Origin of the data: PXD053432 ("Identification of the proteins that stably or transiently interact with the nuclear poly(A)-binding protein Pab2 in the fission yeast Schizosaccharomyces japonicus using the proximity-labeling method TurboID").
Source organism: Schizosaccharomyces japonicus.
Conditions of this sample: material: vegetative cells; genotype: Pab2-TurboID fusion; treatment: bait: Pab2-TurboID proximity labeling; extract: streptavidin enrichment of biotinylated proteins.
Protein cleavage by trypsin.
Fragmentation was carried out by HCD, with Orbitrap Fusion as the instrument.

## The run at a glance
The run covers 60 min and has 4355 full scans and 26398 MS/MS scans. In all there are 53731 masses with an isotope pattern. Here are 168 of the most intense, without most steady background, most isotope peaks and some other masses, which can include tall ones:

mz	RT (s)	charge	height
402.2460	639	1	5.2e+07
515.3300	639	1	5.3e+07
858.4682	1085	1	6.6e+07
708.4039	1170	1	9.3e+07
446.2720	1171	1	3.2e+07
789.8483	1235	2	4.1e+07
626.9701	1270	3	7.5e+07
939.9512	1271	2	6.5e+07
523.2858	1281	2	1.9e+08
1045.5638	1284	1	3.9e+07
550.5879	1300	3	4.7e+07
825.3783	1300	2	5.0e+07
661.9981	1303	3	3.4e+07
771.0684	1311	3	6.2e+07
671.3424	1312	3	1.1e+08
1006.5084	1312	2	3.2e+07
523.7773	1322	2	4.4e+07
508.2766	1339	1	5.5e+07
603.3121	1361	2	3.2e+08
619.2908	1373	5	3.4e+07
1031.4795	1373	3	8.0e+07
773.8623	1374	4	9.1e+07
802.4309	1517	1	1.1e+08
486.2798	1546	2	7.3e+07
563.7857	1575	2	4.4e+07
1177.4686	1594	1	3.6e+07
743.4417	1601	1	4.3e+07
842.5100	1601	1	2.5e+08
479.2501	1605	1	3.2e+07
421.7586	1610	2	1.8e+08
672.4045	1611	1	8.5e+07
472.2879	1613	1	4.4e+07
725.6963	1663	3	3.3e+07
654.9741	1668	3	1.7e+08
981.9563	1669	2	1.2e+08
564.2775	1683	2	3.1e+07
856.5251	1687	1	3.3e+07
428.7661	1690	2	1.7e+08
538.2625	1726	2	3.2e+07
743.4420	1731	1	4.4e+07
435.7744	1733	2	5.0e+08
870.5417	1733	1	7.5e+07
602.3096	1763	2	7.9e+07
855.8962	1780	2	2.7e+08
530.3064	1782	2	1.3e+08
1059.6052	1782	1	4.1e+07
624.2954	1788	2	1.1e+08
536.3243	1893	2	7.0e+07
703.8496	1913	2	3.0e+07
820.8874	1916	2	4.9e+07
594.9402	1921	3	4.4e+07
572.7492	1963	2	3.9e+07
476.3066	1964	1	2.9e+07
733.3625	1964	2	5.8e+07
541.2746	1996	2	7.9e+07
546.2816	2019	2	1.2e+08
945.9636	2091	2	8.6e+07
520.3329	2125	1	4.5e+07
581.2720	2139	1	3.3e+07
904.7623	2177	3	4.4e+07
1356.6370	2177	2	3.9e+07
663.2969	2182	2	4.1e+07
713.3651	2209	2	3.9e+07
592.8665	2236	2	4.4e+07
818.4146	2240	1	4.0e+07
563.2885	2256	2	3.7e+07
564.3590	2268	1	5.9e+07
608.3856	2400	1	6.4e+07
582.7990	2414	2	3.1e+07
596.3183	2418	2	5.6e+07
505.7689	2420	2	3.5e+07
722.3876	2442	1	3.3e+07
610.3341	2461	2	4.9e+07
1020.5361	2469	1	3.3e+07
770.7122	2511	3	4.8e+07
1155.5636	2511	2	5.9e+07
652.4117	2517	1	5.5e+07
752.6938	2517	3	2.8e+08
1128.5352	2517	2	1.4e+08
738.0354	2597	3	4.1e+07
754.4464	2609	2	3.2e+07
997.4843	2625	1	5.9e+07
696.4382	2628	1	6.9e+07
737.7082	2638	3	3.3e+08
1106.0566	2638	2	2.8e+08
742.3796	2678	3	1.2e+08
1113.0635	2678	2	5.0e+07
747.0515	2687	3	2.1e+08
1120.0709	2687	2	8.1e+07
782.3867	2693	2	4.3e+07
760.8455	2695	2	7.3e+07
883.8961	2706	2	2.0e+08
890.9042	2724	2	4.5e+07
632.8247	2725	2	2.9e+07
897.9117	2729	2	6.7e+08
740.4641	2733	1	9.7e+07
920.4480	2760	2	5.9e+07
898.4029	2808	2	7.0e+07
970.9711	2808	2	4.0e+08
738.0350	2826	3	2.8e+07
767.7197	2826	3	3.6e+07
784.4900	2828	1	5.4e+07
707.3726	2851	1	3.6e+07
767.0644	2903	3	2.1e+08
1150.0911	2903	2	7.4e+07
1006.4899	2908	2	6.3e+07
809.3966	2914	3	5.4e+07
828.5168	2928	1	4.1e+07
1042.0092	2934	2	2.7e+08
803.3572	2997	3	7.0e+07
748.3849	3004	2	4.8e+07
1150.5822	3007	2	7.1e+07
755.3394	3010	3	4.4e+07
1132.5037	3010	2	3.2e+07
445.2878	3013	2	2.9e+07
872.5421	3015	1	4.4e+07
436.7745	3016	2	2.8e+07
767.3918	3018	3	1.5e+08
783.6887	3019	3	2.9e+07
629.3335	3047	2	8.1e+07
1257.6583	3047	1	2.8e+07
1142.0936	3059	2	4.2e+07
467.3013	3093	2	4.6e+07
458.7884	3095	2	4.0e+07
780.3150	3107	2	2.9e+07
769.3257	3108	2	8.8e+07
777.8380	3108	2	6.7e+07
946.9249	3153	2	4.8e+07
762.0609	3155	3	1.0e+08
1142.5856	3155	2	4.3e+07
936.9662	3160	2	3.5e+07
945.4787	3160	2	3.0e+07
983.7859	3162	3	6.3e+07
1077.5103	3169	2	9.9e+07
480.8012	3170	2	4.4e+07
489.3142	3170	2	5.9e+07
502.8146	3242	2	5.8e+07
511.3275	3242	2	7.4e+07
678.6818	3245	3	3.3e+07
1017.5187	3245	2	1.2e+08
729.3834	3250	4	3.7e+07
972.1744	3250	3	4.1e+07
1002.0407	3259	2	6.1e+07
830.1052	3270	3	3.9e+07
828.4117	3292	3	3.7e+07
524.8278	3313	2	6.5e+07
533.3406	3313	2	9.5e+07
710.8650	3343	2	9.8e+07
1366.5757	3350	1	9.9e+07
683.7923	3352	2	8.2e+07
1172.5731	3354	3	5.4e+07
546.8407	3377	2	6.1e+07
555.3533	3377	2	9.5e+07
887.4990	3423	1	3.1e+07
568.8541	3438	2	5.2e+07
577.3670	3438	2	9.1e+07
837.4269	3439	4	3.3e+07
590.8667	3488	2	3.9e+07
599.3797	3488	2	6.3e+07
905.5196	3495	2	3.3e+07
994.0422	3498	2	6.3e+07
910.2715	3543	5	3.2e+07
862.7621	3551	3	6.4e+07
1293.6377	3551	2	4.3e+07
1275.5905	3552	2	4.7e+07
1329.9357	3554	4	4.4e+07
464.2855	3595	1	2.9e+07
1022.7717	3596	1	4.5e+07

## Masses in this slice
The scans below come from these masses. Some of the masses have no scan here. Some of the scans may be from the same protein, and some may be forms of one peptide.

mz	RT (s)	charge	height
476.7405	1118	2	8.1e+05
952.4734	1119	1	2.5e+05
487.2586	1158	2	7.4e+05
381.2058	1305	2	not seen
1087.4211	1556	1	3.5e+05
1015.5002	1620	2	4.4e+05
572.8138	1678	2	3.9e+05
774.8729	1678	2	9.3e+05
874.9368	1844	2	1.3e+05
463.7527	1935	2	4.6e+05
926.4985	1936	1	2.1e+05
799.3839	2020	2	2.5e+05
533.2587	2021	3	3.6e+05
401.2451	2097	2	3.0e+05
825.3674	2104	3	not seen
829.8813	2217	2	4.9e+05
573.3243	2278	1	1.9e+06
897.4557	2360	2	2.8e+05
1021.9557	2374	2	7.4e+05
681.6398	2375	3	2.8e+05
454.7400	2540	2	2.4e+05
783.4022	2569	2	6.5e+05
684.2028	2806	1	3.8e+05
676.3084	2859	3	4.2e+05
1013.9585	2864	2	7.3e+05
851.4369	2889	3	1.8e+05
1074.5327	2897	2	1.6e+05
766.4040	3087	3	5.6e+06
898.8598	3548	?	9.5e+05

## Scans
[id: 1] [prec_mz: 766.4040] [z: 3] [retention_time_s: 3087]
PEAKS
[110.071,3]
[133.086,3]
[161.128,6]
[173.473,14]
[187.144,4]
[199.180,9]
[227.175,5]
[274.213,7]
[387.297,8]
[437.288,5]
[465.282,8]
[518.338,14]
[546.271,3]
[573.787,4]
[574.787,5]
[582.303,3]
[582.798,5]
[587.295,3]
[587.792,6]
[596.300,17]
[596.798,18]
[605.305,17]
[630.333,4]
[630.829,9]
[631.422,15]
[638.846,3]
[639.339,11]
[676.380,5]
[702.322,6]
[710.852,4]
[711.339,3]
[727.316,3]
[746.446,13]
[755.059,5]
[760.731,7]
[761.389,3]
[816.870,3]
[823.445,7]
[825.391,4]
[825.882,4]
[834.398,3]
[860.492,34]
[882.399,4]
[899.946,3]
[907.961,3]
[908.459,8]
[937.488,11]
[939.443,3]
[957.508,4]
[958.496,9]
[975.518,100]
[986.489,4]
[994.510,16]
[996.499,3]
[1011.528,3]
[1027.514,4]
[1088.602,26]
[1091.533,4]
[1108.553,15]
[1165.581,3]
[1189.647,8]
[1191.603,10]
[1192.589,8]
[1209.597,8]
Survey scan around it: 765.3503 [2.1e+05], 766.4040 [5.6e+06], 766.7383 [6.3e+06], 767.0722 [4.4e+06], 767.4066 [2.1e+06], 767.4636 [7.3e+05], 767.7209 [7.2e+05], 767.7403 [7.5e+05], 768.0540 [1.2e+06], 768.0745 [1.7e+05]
What each peak is: no assignments
Call: not identified

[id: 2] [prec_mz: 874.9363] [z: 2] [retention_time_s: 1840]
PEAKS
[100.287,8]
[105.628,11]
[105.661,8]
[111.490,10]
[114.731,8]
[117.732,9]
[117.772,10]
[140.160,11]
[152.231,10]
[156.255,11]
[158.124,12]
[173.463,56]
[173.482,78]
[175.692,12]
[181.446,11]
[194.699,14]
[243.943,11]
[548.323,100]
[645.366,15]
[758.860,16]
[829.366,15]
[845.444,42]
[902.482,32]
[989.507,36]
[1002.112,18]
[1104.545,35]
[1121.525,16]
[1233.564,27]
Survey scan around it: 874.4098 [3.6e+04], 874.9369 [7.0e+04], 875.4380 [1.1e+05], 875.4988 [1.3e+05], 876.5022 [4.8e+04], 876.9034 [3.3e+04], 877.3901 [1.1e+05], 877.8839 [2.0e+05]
What each peak is:
y8	845.444
y9	902.482
y10	989.507
y11	1104.545
y12	1233.564
y15-18^2	758.860
Call: LTTSLEDSGPTQSGLSR
P(correct): 90%
Source protein: rRNA methyltransferase Spb1 (spb1, B6JWE6)

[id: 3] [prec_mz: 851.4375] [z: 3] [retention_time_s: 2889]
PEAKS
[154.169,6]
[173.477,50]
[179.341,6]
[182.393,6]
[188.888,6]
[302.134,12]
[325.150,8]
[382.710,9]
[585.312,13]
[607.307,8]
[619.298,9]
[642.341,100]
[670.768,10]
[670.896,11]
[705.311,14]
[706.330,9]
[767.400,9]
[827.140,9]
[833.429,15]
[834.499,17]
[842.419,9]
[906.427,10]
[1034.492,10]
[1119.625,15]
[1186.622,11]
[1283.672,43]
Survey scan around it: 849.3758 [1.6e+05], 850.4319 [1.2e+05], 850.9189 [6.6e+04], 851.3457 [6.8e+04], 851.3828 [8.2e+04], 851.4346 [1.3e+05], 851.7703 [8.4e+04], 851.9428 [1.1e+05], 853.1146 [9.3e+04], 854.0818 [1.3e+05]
What each peak is:
y10	1186.622
y11	1283.672
y11^2	642.341
b3	302.134
b9	842.419
Call: TEAAPTVATQEAVPPSEEELEILK
P(correct): 60%
Not ruled out: none of these, 40%
Source protein: Uncharacterized protein (sla1, B6JXQ3), if the peptide is right

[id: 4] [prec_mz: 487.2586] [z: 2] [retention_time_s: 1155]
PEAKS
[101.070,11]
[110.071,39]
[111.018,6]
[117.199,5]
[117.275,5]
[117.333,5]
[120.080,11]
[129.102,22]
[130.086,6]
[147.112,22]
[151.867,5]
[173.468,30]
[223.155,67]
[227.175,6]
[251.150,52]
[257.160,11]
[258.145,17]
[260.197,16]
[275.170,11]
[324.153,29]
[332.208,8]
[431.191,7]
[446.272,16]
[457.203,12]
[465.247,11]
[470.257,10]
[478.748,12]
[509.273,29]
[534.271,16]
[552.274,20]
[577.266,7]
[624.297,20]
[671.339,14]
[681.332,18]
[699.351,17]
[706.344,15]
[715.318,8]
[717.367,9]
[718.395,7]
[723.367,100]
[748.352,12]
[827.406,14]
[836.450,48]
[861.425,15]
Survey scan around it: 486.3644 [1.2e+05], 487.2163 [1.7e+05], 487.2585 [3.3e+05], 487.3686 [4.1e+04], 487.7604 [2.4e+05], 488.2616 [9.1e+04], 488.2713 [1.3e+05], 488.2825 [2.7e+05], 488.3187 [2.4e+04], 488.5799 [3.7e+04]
What each peak is:
y1	147.112
y2	275.170
y4	509.273
y5	624.297
y6	723.367
y7	836.450
b2	251.150
b4	465.247
b5	552.274
b6	699.351
b7	827.406
y1-18	129.102
y1-17	130.086
y2-18	257.160
y2-17	258.145
y6-17	706.344
b3-18	332.208
b5-18	534.271
b6-18	681.332
a2	223.155
parent-17^2	478.748
Imm-Q	101.070
Imm-H	110.071
Imm-F	120.080
Call: HIVDSFQK
P(correct): 99%
Source protein: Hsp70-like protein (ssc1, B6JYF3)

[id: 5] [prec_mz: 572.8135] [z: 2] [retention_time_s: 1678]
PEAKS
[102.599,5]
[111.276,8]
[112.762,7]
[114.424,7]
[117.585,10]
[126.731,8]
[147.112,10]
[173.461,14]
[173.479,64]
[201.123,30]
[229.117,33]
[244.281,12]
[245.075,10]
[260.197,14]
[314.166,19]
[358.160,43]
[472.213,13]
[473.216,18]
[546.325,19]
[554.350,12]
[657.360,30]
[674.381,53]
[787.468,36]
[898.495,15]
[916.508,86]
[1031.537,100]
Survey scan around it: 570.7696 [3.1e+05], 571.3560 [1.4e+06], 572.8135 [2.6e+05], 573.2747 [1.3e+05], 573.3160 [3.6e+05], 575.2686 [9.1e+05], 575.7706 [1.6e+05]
What each peak is:
y1	147.112
y2	260.197
y5	546.325
y6	674.381
y7	787.468
y8	916.508
y9	1031.537
b2	229.117
b3	358.160
y6-17	657.360
y8-18	898.495
a2	201.123
int DE	245.075
Call: IDELQQASLK
P(correct): 99%
Source protein: Hsp70-like protein (ssc1, B6JYF3)

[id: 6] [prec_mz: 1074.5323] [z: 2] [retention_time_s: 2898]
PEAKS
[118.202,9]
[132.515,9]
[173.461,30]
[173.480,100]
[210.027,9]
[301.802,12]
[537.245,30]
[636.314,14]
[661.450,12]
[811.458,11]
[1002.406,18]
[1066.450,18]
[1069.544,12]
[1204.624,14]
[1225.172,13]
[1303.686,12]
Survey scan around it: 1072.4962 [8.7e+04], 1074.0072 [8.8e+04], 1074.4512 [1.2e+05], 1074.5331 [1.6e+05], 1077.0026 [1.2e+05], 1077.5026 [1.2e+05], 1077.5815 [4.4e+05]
What each peak is:
y5	537.245
y6	636.314
y11	1204.624
y12	1303.686
Call: DANLNTSEVNEVILVGGM[Oxidation]TR
P(correct): 60%
Not ruled out: none of these, 40%
Source protein: Hsp70-like protein (ssc1, B6JYF3), if the peptide is right

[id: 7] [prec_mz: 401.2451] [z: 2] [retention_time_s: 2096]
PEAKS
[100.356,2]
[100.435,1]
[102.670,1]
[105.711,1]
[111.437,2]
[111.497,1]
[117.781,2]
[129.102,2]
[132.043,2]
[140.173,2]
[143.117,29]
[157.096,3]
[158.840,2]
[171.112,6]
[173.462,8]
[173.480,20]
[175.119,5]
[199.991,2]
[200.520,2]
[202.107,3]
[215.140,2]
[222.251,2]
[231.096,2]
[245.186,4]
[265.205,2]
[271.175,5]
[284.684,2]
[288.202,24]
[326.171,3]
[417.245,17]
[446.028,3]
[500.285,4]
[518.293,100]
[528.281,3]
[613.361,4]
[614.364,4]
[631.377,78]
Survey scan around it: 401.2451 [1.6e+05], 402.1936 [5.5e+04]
What each peak is:
y1	175.119
y2	288.202
y3	417.245
y4	518.293
y5	631.377
b2	171.112
y2-17	271.175
y4-18	500.285
y5-18	613.361
a2	143.117
int IT	215.140
int TE	231.096
Call: GLITELR
P(correct): 98%
Source protein: Hsp70-like protein (ssc1, B6JYF3)

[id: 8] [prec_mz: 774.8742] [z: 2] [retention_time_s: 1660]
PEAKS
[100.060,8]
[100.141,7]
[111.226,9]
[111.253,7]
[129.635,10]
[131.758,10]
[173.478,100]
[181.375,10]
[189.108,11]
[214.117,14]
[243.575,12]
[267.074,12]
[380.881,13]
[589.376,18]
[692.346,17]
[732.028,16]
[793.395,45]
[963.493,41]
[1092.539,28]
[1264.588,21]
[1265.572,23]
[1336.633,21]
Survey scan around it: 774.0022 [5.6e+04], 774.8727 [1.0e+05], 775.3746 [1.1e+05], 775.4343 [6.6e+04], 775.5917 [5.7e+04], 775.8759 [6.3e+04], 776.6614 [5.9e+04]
What each peak is:
y6	692.346
y7	793.395
y9	963.493
y10	1092.539
y12	1264.588
b2	214.117
Call: VNAGDEGITSEDITK
P(correct): 90%
Source protein: Hsp70-like protein (ssc1, B6JYF3)

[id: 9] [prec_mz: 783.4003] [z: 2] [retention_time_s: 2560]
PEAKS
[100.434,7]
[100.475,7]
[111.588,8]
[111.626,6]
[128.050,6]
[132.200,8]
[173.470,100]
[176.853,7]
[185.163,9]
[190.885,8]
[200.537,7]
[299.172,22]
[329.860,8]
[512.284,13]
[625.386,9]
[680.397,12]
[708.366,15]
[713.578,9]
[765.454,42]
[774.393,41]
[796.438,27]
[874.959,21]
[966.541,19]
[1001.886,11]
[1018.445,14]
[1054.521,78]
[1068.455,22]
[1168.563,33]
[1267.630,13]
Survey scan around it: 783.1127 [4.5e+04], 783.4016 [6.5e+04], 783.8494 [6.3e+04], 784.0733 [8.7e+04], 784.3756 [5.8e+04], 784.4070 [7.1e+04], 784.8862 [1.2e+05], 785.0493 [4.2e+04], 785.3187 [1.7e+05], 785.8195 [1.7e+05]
What each peak is:
y9	1054.521
y10	1168.563
y11	1267.630
b3	299.172
b5	512.284
parent-18^2	774.393
Call: QAVVNPENTFFATK
P(correct): 60%
Not ruled out: none of these, 40%
Source protein: Hsp70-like protein (ssc1, B6JYF3), if the peptide is right

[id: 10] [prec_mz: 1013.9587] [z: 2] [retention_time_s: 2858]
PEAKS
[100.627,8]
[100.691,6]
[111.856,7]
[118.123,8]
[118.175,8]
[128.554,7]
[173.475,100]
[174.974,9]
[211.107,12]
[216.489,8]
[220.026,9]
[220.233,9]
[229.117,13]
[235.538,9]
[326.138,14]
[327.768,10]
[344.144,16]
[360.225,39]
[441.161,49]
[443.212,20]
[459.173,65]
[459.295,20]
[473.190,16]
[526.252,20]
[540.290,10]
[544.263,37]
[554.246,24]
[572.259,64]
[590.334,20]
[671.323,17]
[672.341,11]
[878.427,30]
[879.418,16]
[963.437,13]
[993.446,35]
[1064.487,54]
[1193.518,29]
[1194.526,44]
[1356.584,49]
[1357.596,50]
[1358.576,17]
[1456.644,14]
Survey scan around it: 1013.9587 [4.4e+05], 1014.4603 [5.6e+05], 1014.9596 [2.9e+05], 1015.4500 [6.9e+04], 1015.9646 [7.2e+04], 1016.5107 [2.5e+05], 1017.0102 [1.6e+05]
What each peak is:
y3	360.225
y4	459.295
y5	590.334
y7	878.427
y8	993.446
y9	1064.487
y10	1193.518
y11	1356.584
b2	229.117
b3	344.144
b4	459.173
b5	572.259
b6	671.323
b8	963.437
b2-18	211.107
b3-18	326.138
b4-18	441.161
b5-18	554.246
a5	544.263
int VDDI	443.212
y11 iso1	1357.596
Call: EVDDIVYEADC[Carbamidomethyl]QMVNVK
P(correct): 99%
Source protein: Translationally-controlled tumor protein homolog (tma19, B6K163)

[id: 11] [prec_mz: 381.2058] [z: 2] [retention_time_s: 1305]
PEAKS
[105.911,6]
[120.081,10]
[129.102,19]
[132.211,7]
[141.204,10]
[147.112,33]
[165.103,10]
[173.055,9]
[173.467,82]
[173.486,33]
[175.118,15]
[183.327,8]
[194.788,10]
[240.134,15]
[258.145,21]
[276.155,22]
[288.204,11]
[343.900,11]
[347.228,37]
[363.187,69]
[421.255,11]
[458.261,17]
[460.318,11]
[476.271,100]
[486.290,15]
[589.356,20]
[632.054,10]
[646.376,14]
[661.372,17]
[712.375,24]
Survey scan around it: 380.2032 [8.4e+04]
What each peak is:
y1	147.112
y2	276.155
y3	363.187
y4	476.271
y5	589.356
y6	646.376
b2	173.055
y1-18	129.102
y4-18	458.261
a3	258.145
Call: DGLLSEK
P(correct): 99%
Source protein: Translationally-controlled tumor protein homolog (tma19, B6K163)

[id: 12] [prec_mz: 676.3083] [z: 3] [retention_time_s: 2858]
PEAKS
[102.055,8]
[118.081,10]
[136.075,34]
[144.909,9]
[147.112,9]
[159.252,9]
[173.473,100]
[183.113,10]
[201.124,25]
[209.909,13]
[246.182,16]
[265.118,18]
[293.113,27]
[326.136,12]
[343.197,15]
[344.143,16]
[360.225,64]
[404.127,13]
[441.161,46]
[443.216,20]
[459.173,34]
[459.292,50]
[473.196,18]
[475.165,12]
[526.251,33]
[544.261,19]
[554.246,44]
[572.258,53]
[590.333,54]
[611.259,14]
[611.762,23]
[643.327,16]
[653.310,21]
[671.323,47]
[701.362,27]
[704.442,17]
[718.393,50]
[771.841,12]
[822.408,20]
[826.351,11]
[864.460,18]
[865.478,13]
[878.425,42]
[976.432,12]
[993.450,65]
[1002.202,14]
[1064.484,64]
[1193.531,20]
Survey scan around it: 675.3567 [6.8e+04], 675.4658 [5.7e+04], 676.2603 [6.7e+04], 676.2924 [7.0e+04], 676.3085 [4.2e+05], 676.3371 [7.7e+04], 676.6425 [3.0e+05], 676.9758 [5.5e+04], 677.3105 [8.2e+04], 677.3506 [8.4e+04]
Same neutral mass as scan 10, in a different charge state and at about the same time. Recurring here: that scan's b6, y3, y4, y5, y7, y8, y9 and y10.
What each peak is:
y1	147.112
y2	246.182
y3	360.225
y4	459.292
y5	590.333
y6	718.393
y7	878.425
y8	993.450
y9	1064.484
y10	1193.531
b3	344.143
b4	459.173
b5	572.258
b6	671.323
y3-17	343.197
y6-17	701.362
y8-17	976.432
b3-18	326.136
b4-18	441.161
b5-18	554.246
b6-18	653.310
a1	102.055
a2	201.124
a5	544.261
a6	643.327
int YE-28	265.118
int YE	293.113
int VDDI	443.216
Imm-Y	136.075
Call: EVDDIVYEADC[Carbamidomethyl]QMVNVK
P(correct): 99%
Source protein: Translationally-controlled tumor protein homolog (tma19, B6K163)

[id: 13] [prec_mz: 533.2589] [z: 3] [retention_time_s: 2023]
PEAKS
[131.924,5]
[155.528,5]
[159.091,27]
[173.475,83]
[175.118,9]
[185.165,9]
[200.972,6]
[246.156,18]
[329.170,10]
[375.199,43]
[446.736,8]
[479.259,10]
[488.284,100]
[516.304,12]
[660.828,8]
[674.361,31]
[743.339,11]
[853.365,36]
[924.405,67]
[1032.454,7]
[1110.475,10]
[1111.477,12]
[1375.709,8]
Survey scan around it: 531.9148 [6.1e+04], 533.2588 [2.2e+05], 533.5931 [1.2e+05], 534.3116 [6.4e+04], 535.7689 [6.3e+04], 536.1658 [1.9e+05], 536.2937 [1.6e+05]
What each peak is:
y1	175.118
y2	246.156
y3	375.199
y4	488.284
y5	674.361
b4	479.259
b8	853.365
b9	924.405
b10	1110.475
y5-17^2	329.170
a2	185.165
Imm-W	159.091
b10 iso1	1111.477
Call: IVEHSN[Deamidated]GDAWLEAR
P(correct): 90%
Source protein: Hsp70-like protein (ssc1, B6JYF3)

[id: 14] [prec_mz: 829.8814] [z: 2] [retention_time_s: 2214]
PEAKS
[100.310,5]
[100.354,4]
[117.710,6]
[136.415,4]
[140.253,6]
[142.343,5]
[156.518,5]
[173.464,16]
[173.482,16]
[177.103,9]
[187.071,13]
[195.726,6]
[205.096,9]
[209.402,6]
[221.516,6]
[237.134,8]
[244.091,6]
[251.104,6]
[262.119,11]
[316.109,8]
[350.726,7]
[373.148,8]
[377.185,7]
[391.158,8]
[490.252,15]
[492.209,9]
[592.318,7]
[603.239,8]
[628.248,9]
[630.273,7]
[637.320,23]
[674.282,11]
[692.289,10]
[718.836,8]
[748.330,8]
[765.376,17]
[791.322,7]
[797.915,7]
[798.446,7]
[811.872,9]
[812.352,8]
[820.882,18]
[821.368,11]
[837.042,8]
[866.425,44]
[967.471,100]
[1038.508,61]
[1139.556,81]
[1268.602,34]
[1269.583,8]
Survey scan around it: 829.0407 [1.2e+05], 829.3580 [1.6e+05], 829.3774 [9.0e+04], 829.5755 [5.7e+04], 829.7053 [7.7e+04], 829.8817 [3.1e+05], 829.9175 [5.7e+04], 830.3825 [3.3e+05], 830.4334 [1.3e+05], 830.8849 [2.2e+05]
What each peak is:
y4	490.252
y5	637.320
y6	765.376
y7	866.425
y8	967.471
y9	1038.508
y10	1139.556
y11	1268.602
b2	205.096
b3	262.119
b4	391.158
b7	692.289
y13-18^2	718.836
b4-18	373.148
b6-18	603.239
b7-18	674.282
a2	177.103
parent-18^2	820.882
parent-17^2	821.368
int GE	187.071
int TQFD	492.209
Call: GFGEETATTQFDVEK
P(correct): 99%
Source protein: Uncharacterized protein (sla1, B6JXQ3)

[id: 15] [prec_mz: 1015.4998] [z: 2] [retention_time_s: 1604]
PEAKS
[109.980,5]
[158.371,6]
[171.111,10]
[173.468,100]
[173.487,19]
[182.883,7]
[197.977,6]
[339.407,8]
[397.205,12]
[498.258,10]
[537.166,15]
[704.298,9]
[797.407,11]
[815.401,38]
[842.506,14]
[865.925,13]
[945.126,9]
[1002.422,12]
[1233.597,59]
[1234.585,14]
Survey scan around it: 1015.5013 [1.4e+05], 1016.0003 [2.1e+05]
What each peak is:
y12	1233.597
y16^2	815.401
y17^2	865.925
b2	171.111
b5	498.258
b8	797.407
int PVAE	397.205
Call: VAETPVAEPVQASTESEASK
P(correct): 90%
Source protein: Uncharacterized protein (sla1, B6JXQ3)

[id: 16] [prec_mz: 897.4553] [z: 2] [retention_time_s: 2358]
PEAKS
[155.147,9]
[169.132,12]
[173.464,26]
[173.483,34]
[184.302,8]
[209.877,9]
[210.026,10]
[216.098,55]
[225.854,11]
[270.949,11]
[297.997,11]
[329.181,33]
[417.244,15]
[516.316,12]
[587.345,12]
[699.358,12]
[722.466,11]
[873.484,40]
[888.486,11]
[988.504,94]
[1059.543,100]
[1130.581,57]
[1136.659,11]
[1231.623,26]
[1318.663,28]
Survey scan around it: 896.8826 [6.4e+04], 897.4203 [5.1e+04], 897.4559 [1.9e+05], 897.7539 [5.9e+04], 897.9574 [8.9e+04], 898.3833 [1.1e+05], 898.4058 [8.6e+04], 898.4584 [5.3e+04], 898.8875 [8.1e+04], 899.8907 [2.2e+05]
What each peak is:
y3	417.244
y4	516.316
y5	587.345
y8	873.484
y9	988.504
y10	1059.543
y11	1130.581
y12	1231.623
y13	1318.663
b2	216.098
b3	329.181
Call: SQIFSTAAN[Deamidated]GQTAVEIR
P(correct): 99%
Source protein: Hsp70-like protein (ssc1, B6JYF3)

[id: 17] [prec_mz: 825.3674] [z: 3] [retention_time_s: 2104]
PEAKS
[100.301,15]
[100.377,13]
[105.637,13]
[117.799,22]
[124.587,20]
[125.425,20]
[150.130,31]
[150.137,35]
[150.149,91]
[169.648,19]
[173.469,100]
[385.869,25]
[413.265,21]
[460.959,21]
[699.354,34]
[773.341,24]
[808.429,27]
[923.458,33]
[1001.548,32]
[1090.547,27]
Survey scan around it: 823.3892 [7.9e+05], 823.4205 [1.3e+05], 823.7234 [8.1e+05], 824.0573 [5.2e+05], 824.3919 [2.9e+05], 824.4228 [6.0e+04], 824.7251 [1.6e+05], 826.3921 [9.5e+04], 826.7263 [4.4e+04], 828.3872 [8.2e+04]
What each peak is: no assignments
Call: unknown

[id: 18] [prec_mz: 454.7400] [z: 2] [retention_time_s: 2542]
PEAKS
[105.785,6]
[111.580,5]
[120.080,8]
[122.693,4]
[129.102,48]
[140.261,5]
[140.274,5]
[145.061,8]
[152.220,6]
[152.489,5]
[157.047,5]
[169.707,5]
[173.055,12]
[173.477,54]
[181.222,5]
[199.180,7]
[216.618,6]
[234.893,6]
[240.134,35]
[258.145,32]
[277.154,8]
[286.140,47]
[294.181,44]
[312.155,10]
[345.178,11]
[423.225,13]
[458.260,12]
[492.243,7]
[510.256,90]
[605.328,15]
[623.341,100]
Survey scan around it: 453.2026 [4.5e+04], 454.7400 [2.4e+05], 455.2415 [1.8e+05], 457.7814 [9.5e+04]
Compared with scan 11, this peptide measures about 147.07 Da heavier. Recurring here: scan 11's b2. Moved by the same mass: that scan's y1 to 294.181 (y2 here), y2 to 423.225 (y3 here), y3 to 510.256 (y4 here), y4 to 623.341 (y5 here).
What each peak is:
y2	294.181
y3	423.225
y4	510.256
y5	623.341
b2	173.055
b3	286.140
y2-17	277.154
y4-18	492.243
y5-18	605.328
a2	145.061
a3	258.145
int SEK	345.178
int LSEK	458.260
Imm-F	120.080
Call: DGLLSEKF
P(correct): 99%
Source protein: Translationally-controlled tumor protein homolog (tma19, B6K163)

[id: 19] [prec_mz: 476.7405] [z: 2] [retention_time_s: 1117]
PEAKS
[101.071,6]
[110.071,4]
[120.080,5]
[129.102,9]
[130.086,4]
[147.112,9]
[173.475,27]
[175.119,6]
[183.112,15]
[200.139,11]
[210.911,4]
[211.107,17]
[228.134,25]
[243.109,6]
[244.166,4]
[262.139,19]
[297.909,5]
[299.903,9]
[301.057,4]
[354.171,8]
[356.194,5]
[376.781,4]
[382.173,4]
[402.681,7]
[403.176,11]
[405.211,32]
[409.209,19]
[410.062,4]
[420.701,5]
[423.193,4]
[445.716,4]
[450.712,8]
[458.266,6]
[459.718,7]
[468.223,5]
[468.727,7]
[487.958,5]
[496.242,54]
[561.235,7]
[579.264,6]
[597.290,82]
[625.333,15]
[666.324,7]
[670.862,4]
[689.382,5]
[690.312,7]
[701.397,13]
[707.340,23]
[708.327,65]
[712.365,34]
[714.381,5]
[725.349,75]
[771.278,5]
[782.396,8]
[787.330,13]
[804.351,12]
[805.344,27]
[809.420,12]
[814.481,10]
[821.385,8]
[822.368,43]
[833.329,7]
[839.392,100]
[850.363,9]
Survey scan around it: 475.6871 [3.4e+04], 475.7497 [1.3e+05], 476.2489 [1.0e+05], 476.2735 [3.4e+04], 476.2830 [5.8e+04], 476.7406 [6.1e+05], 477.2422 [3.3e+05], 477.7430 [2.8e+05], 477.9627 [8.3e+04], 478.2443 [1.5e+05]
What each peak is:
y1	147.112
y2	262.139
y3	409.209
y4	496.242
y5	597.290
y6	725.349
y7	839.392
b2	228.134
b3	356.194
y1-18	129.102
y1-17	130.086
y6-18	707.340
y6-17	708.327
y6-18^2	354.171
y7-18	821.385
y7-17	822.368
b2-17	211.107
a2	200.139
parent-17^2	468.223
int NQ	243.109
Imm-Q	101.071
Imm-F	120.080
Call: LNQTSFDK
P(correct): 99%
Source protein: Translationally-controlled tumor protein homolog (tma19, B6K163)

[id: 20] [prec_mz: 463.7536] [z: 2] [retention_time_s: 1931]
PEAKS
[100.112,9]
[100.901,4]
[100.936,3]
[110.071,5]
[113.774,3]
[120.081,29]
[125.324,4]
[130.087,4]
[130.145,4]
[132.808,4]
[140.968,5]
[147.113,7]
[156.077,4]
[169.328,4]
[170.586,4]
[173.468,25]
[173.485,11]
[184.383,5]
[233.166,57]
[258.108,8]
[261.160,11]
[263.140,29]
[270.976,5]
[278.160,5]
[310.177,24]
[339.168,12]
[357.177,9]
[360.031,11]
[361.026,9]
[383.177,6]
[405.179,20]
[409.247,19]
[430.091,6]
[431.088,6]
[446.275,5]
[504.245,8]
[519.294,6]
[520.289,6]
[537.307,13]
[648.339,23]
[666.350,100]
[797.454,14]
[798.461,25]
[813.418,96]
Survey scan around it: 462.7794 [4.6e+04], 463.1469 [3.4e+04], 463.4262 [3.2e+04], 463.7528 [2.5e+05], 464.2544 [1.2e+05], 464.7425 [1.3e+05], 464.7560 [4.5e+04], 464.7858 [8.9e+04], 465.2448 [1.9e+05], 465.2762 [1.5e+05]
What each peak is:
y1	147.113
y2	310.177
y3	409.247
y4	537.307
y5	666.350
y6	813.418
b2	261.160
y1-17	130.087
y4-18	519.294
y5-18	648.339
a2	233.166
int EQ	258.108
int VY	263.140
int EQV-18	339.168
int EQV	357.177
int FEQ	405.179
int FEQV	504.245
Imm-F	120.081
Call: LFEQVYK
P(correct): 99%
Source protein: Hsp70-like protein (ssc1, B6JYF3)

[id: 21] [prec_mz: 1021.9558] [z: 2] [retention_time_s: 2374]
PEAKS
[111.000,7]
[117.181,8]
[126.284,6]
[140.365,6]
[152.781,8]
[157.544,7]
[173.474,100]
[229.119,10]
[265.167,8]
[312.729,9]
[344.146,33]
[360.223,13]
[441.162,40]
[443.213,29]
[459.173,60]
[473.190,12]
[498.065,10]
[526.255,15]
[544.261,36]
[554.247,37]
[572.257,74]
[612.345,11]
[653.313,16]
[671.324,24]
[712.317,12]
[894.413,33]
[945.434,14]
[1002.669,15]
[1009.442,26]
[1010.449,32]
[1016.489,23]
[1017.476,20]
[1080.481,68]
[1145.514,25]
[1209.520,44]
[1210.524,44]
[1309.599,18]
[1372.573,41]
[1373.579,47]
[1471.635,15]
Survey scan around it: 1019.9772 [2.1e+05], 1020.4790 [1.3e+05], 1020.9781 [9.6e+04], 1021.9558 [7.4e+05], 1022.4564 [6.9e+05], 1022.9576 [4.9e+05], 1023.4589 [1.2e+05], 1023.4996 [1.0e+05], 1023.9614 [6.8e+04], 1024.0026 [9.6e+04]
Relative to scan 12, the neutral mass is about 15.99 Da heavier. Recurring here: that scan's b3, b4, b5, b6 and y3. Shifted by that mass: that scan's y7 to 894.413, y8 to 1009.442, y9 to 1080.481, y10 to 1209.520.
What each peak is:
y3	360.223
y7	894.413
y8	1009.442
y9	1080.481
y10	1209.520
y11	1372.573
y12	1471.635
b2	229.119
b3	344.146
b4	459.173
b5	572.257
b6	671.324
b4-18	441.162
b5-18	554.247
b6-18	653.313
b8-18	945.434
a5	544.261
int VDDI	443.213
y8 iso1	1010.449
y10 iso1	1210.524
y11 iso1	1373.579
Call: EVDDIVYEADC[Carbamidomethyl]QM[Oxidation]VNVK
P(correct): 99%
Source protein: Translationally-controlled tumor protein homolog (tma19, B6K163)

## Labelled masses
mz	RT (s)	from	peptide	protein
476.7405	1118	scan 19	LNQTSFDK	tma19
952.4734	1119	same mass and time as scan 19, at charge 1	LNQTSFDK	tma19
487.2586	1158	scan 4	HIVDSFQK	ssc1
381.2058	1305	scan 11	DGLLSEK	tma19
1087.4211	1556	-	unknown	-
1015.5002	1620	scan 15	VAETPVAEPVQASTESEASK	sla1
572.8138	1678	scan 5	IDELQQASLK	ssc1
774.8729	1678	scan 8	VNAGDEGITSEDITK	ssc1
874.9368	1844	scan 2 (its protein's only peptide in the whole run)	LTTSLEDSGPTQSGLSR	spb1 (rests on one peptide)
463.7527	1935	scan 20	LFEQVYK	ssc1
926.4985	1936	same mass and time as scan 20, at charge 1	LFEQVYK	ssc1
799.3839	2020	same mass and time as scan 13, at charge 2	IVEHSN[Deamidated]GDAWLEAR	ssc1
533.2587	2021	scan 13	IVEHSN[Deamidated]GDAWLEAR	ssc1
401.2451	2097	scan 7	GLITELR	ssc1
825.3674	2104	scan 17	unknown	-
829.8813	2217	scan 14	GFGEETATTQFDVEK	sla1
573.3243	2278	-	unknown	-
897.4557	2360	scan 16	SQIFSTAAN[Deamidated]GQTAVEIR	ssc1
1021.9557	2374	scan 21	EVDDIVYEADC[Carbamidomethyl]QM[Oxidation]VNVK	tma19
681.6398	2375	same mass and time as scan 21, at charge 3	EVDDIVYEADC[Carbamidomethyl]QM[Oxidation]VNVK	tma19
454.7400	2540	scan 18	DGLLSEKF	tma19
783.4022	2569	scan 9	QAVVNPENTFFATK (uncertain)	ssc1, if the peptide is right
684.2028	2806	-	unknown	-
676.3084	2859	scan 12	EVDDIVYEADC[Carbamidomethyl]QMVNVK	tma19
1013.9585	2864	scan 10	EVDDIVYEADC[Carbamidomethyl]QMVNVK	tma19
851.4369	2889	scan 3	TEAAPTVATQEAVPPSEEELEILK (uncertain)	sla1, if the peptide is right
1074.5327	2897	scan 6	DANLNTSEVNEVILVGGM[Oxidation]TR (uncertain)	ssc1, if the peptide is right
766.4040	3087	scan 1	unknown	-
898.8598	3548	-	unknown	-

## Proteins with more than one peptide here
- Scans 4, 5, 7, 8, 13, 16 and 20: 7 peptides of Hsp70-like protein (ssc1, B6JYF3). These scans cover residues 139-152, 280-287, 464-480, 608-614, 620-634 and 636-652 of its 673 residues. Scans 6 and 9 may belong here too.
- Scans 10, 11, 12, 18, 19 and 21: 4 peptides of Translationally-controlled tumor protein homolog (tma19, B6K163). These scans cover residues 22-38, 74-81 and 161-168 of its 168 residues.
- Scans 14 and 15: 2 peptides of Uncharacterized protein (sla1, B6JXQ3). These scans cover residues 18-37 and 155-169 of its 287 residues. Scan 3 may belong here too.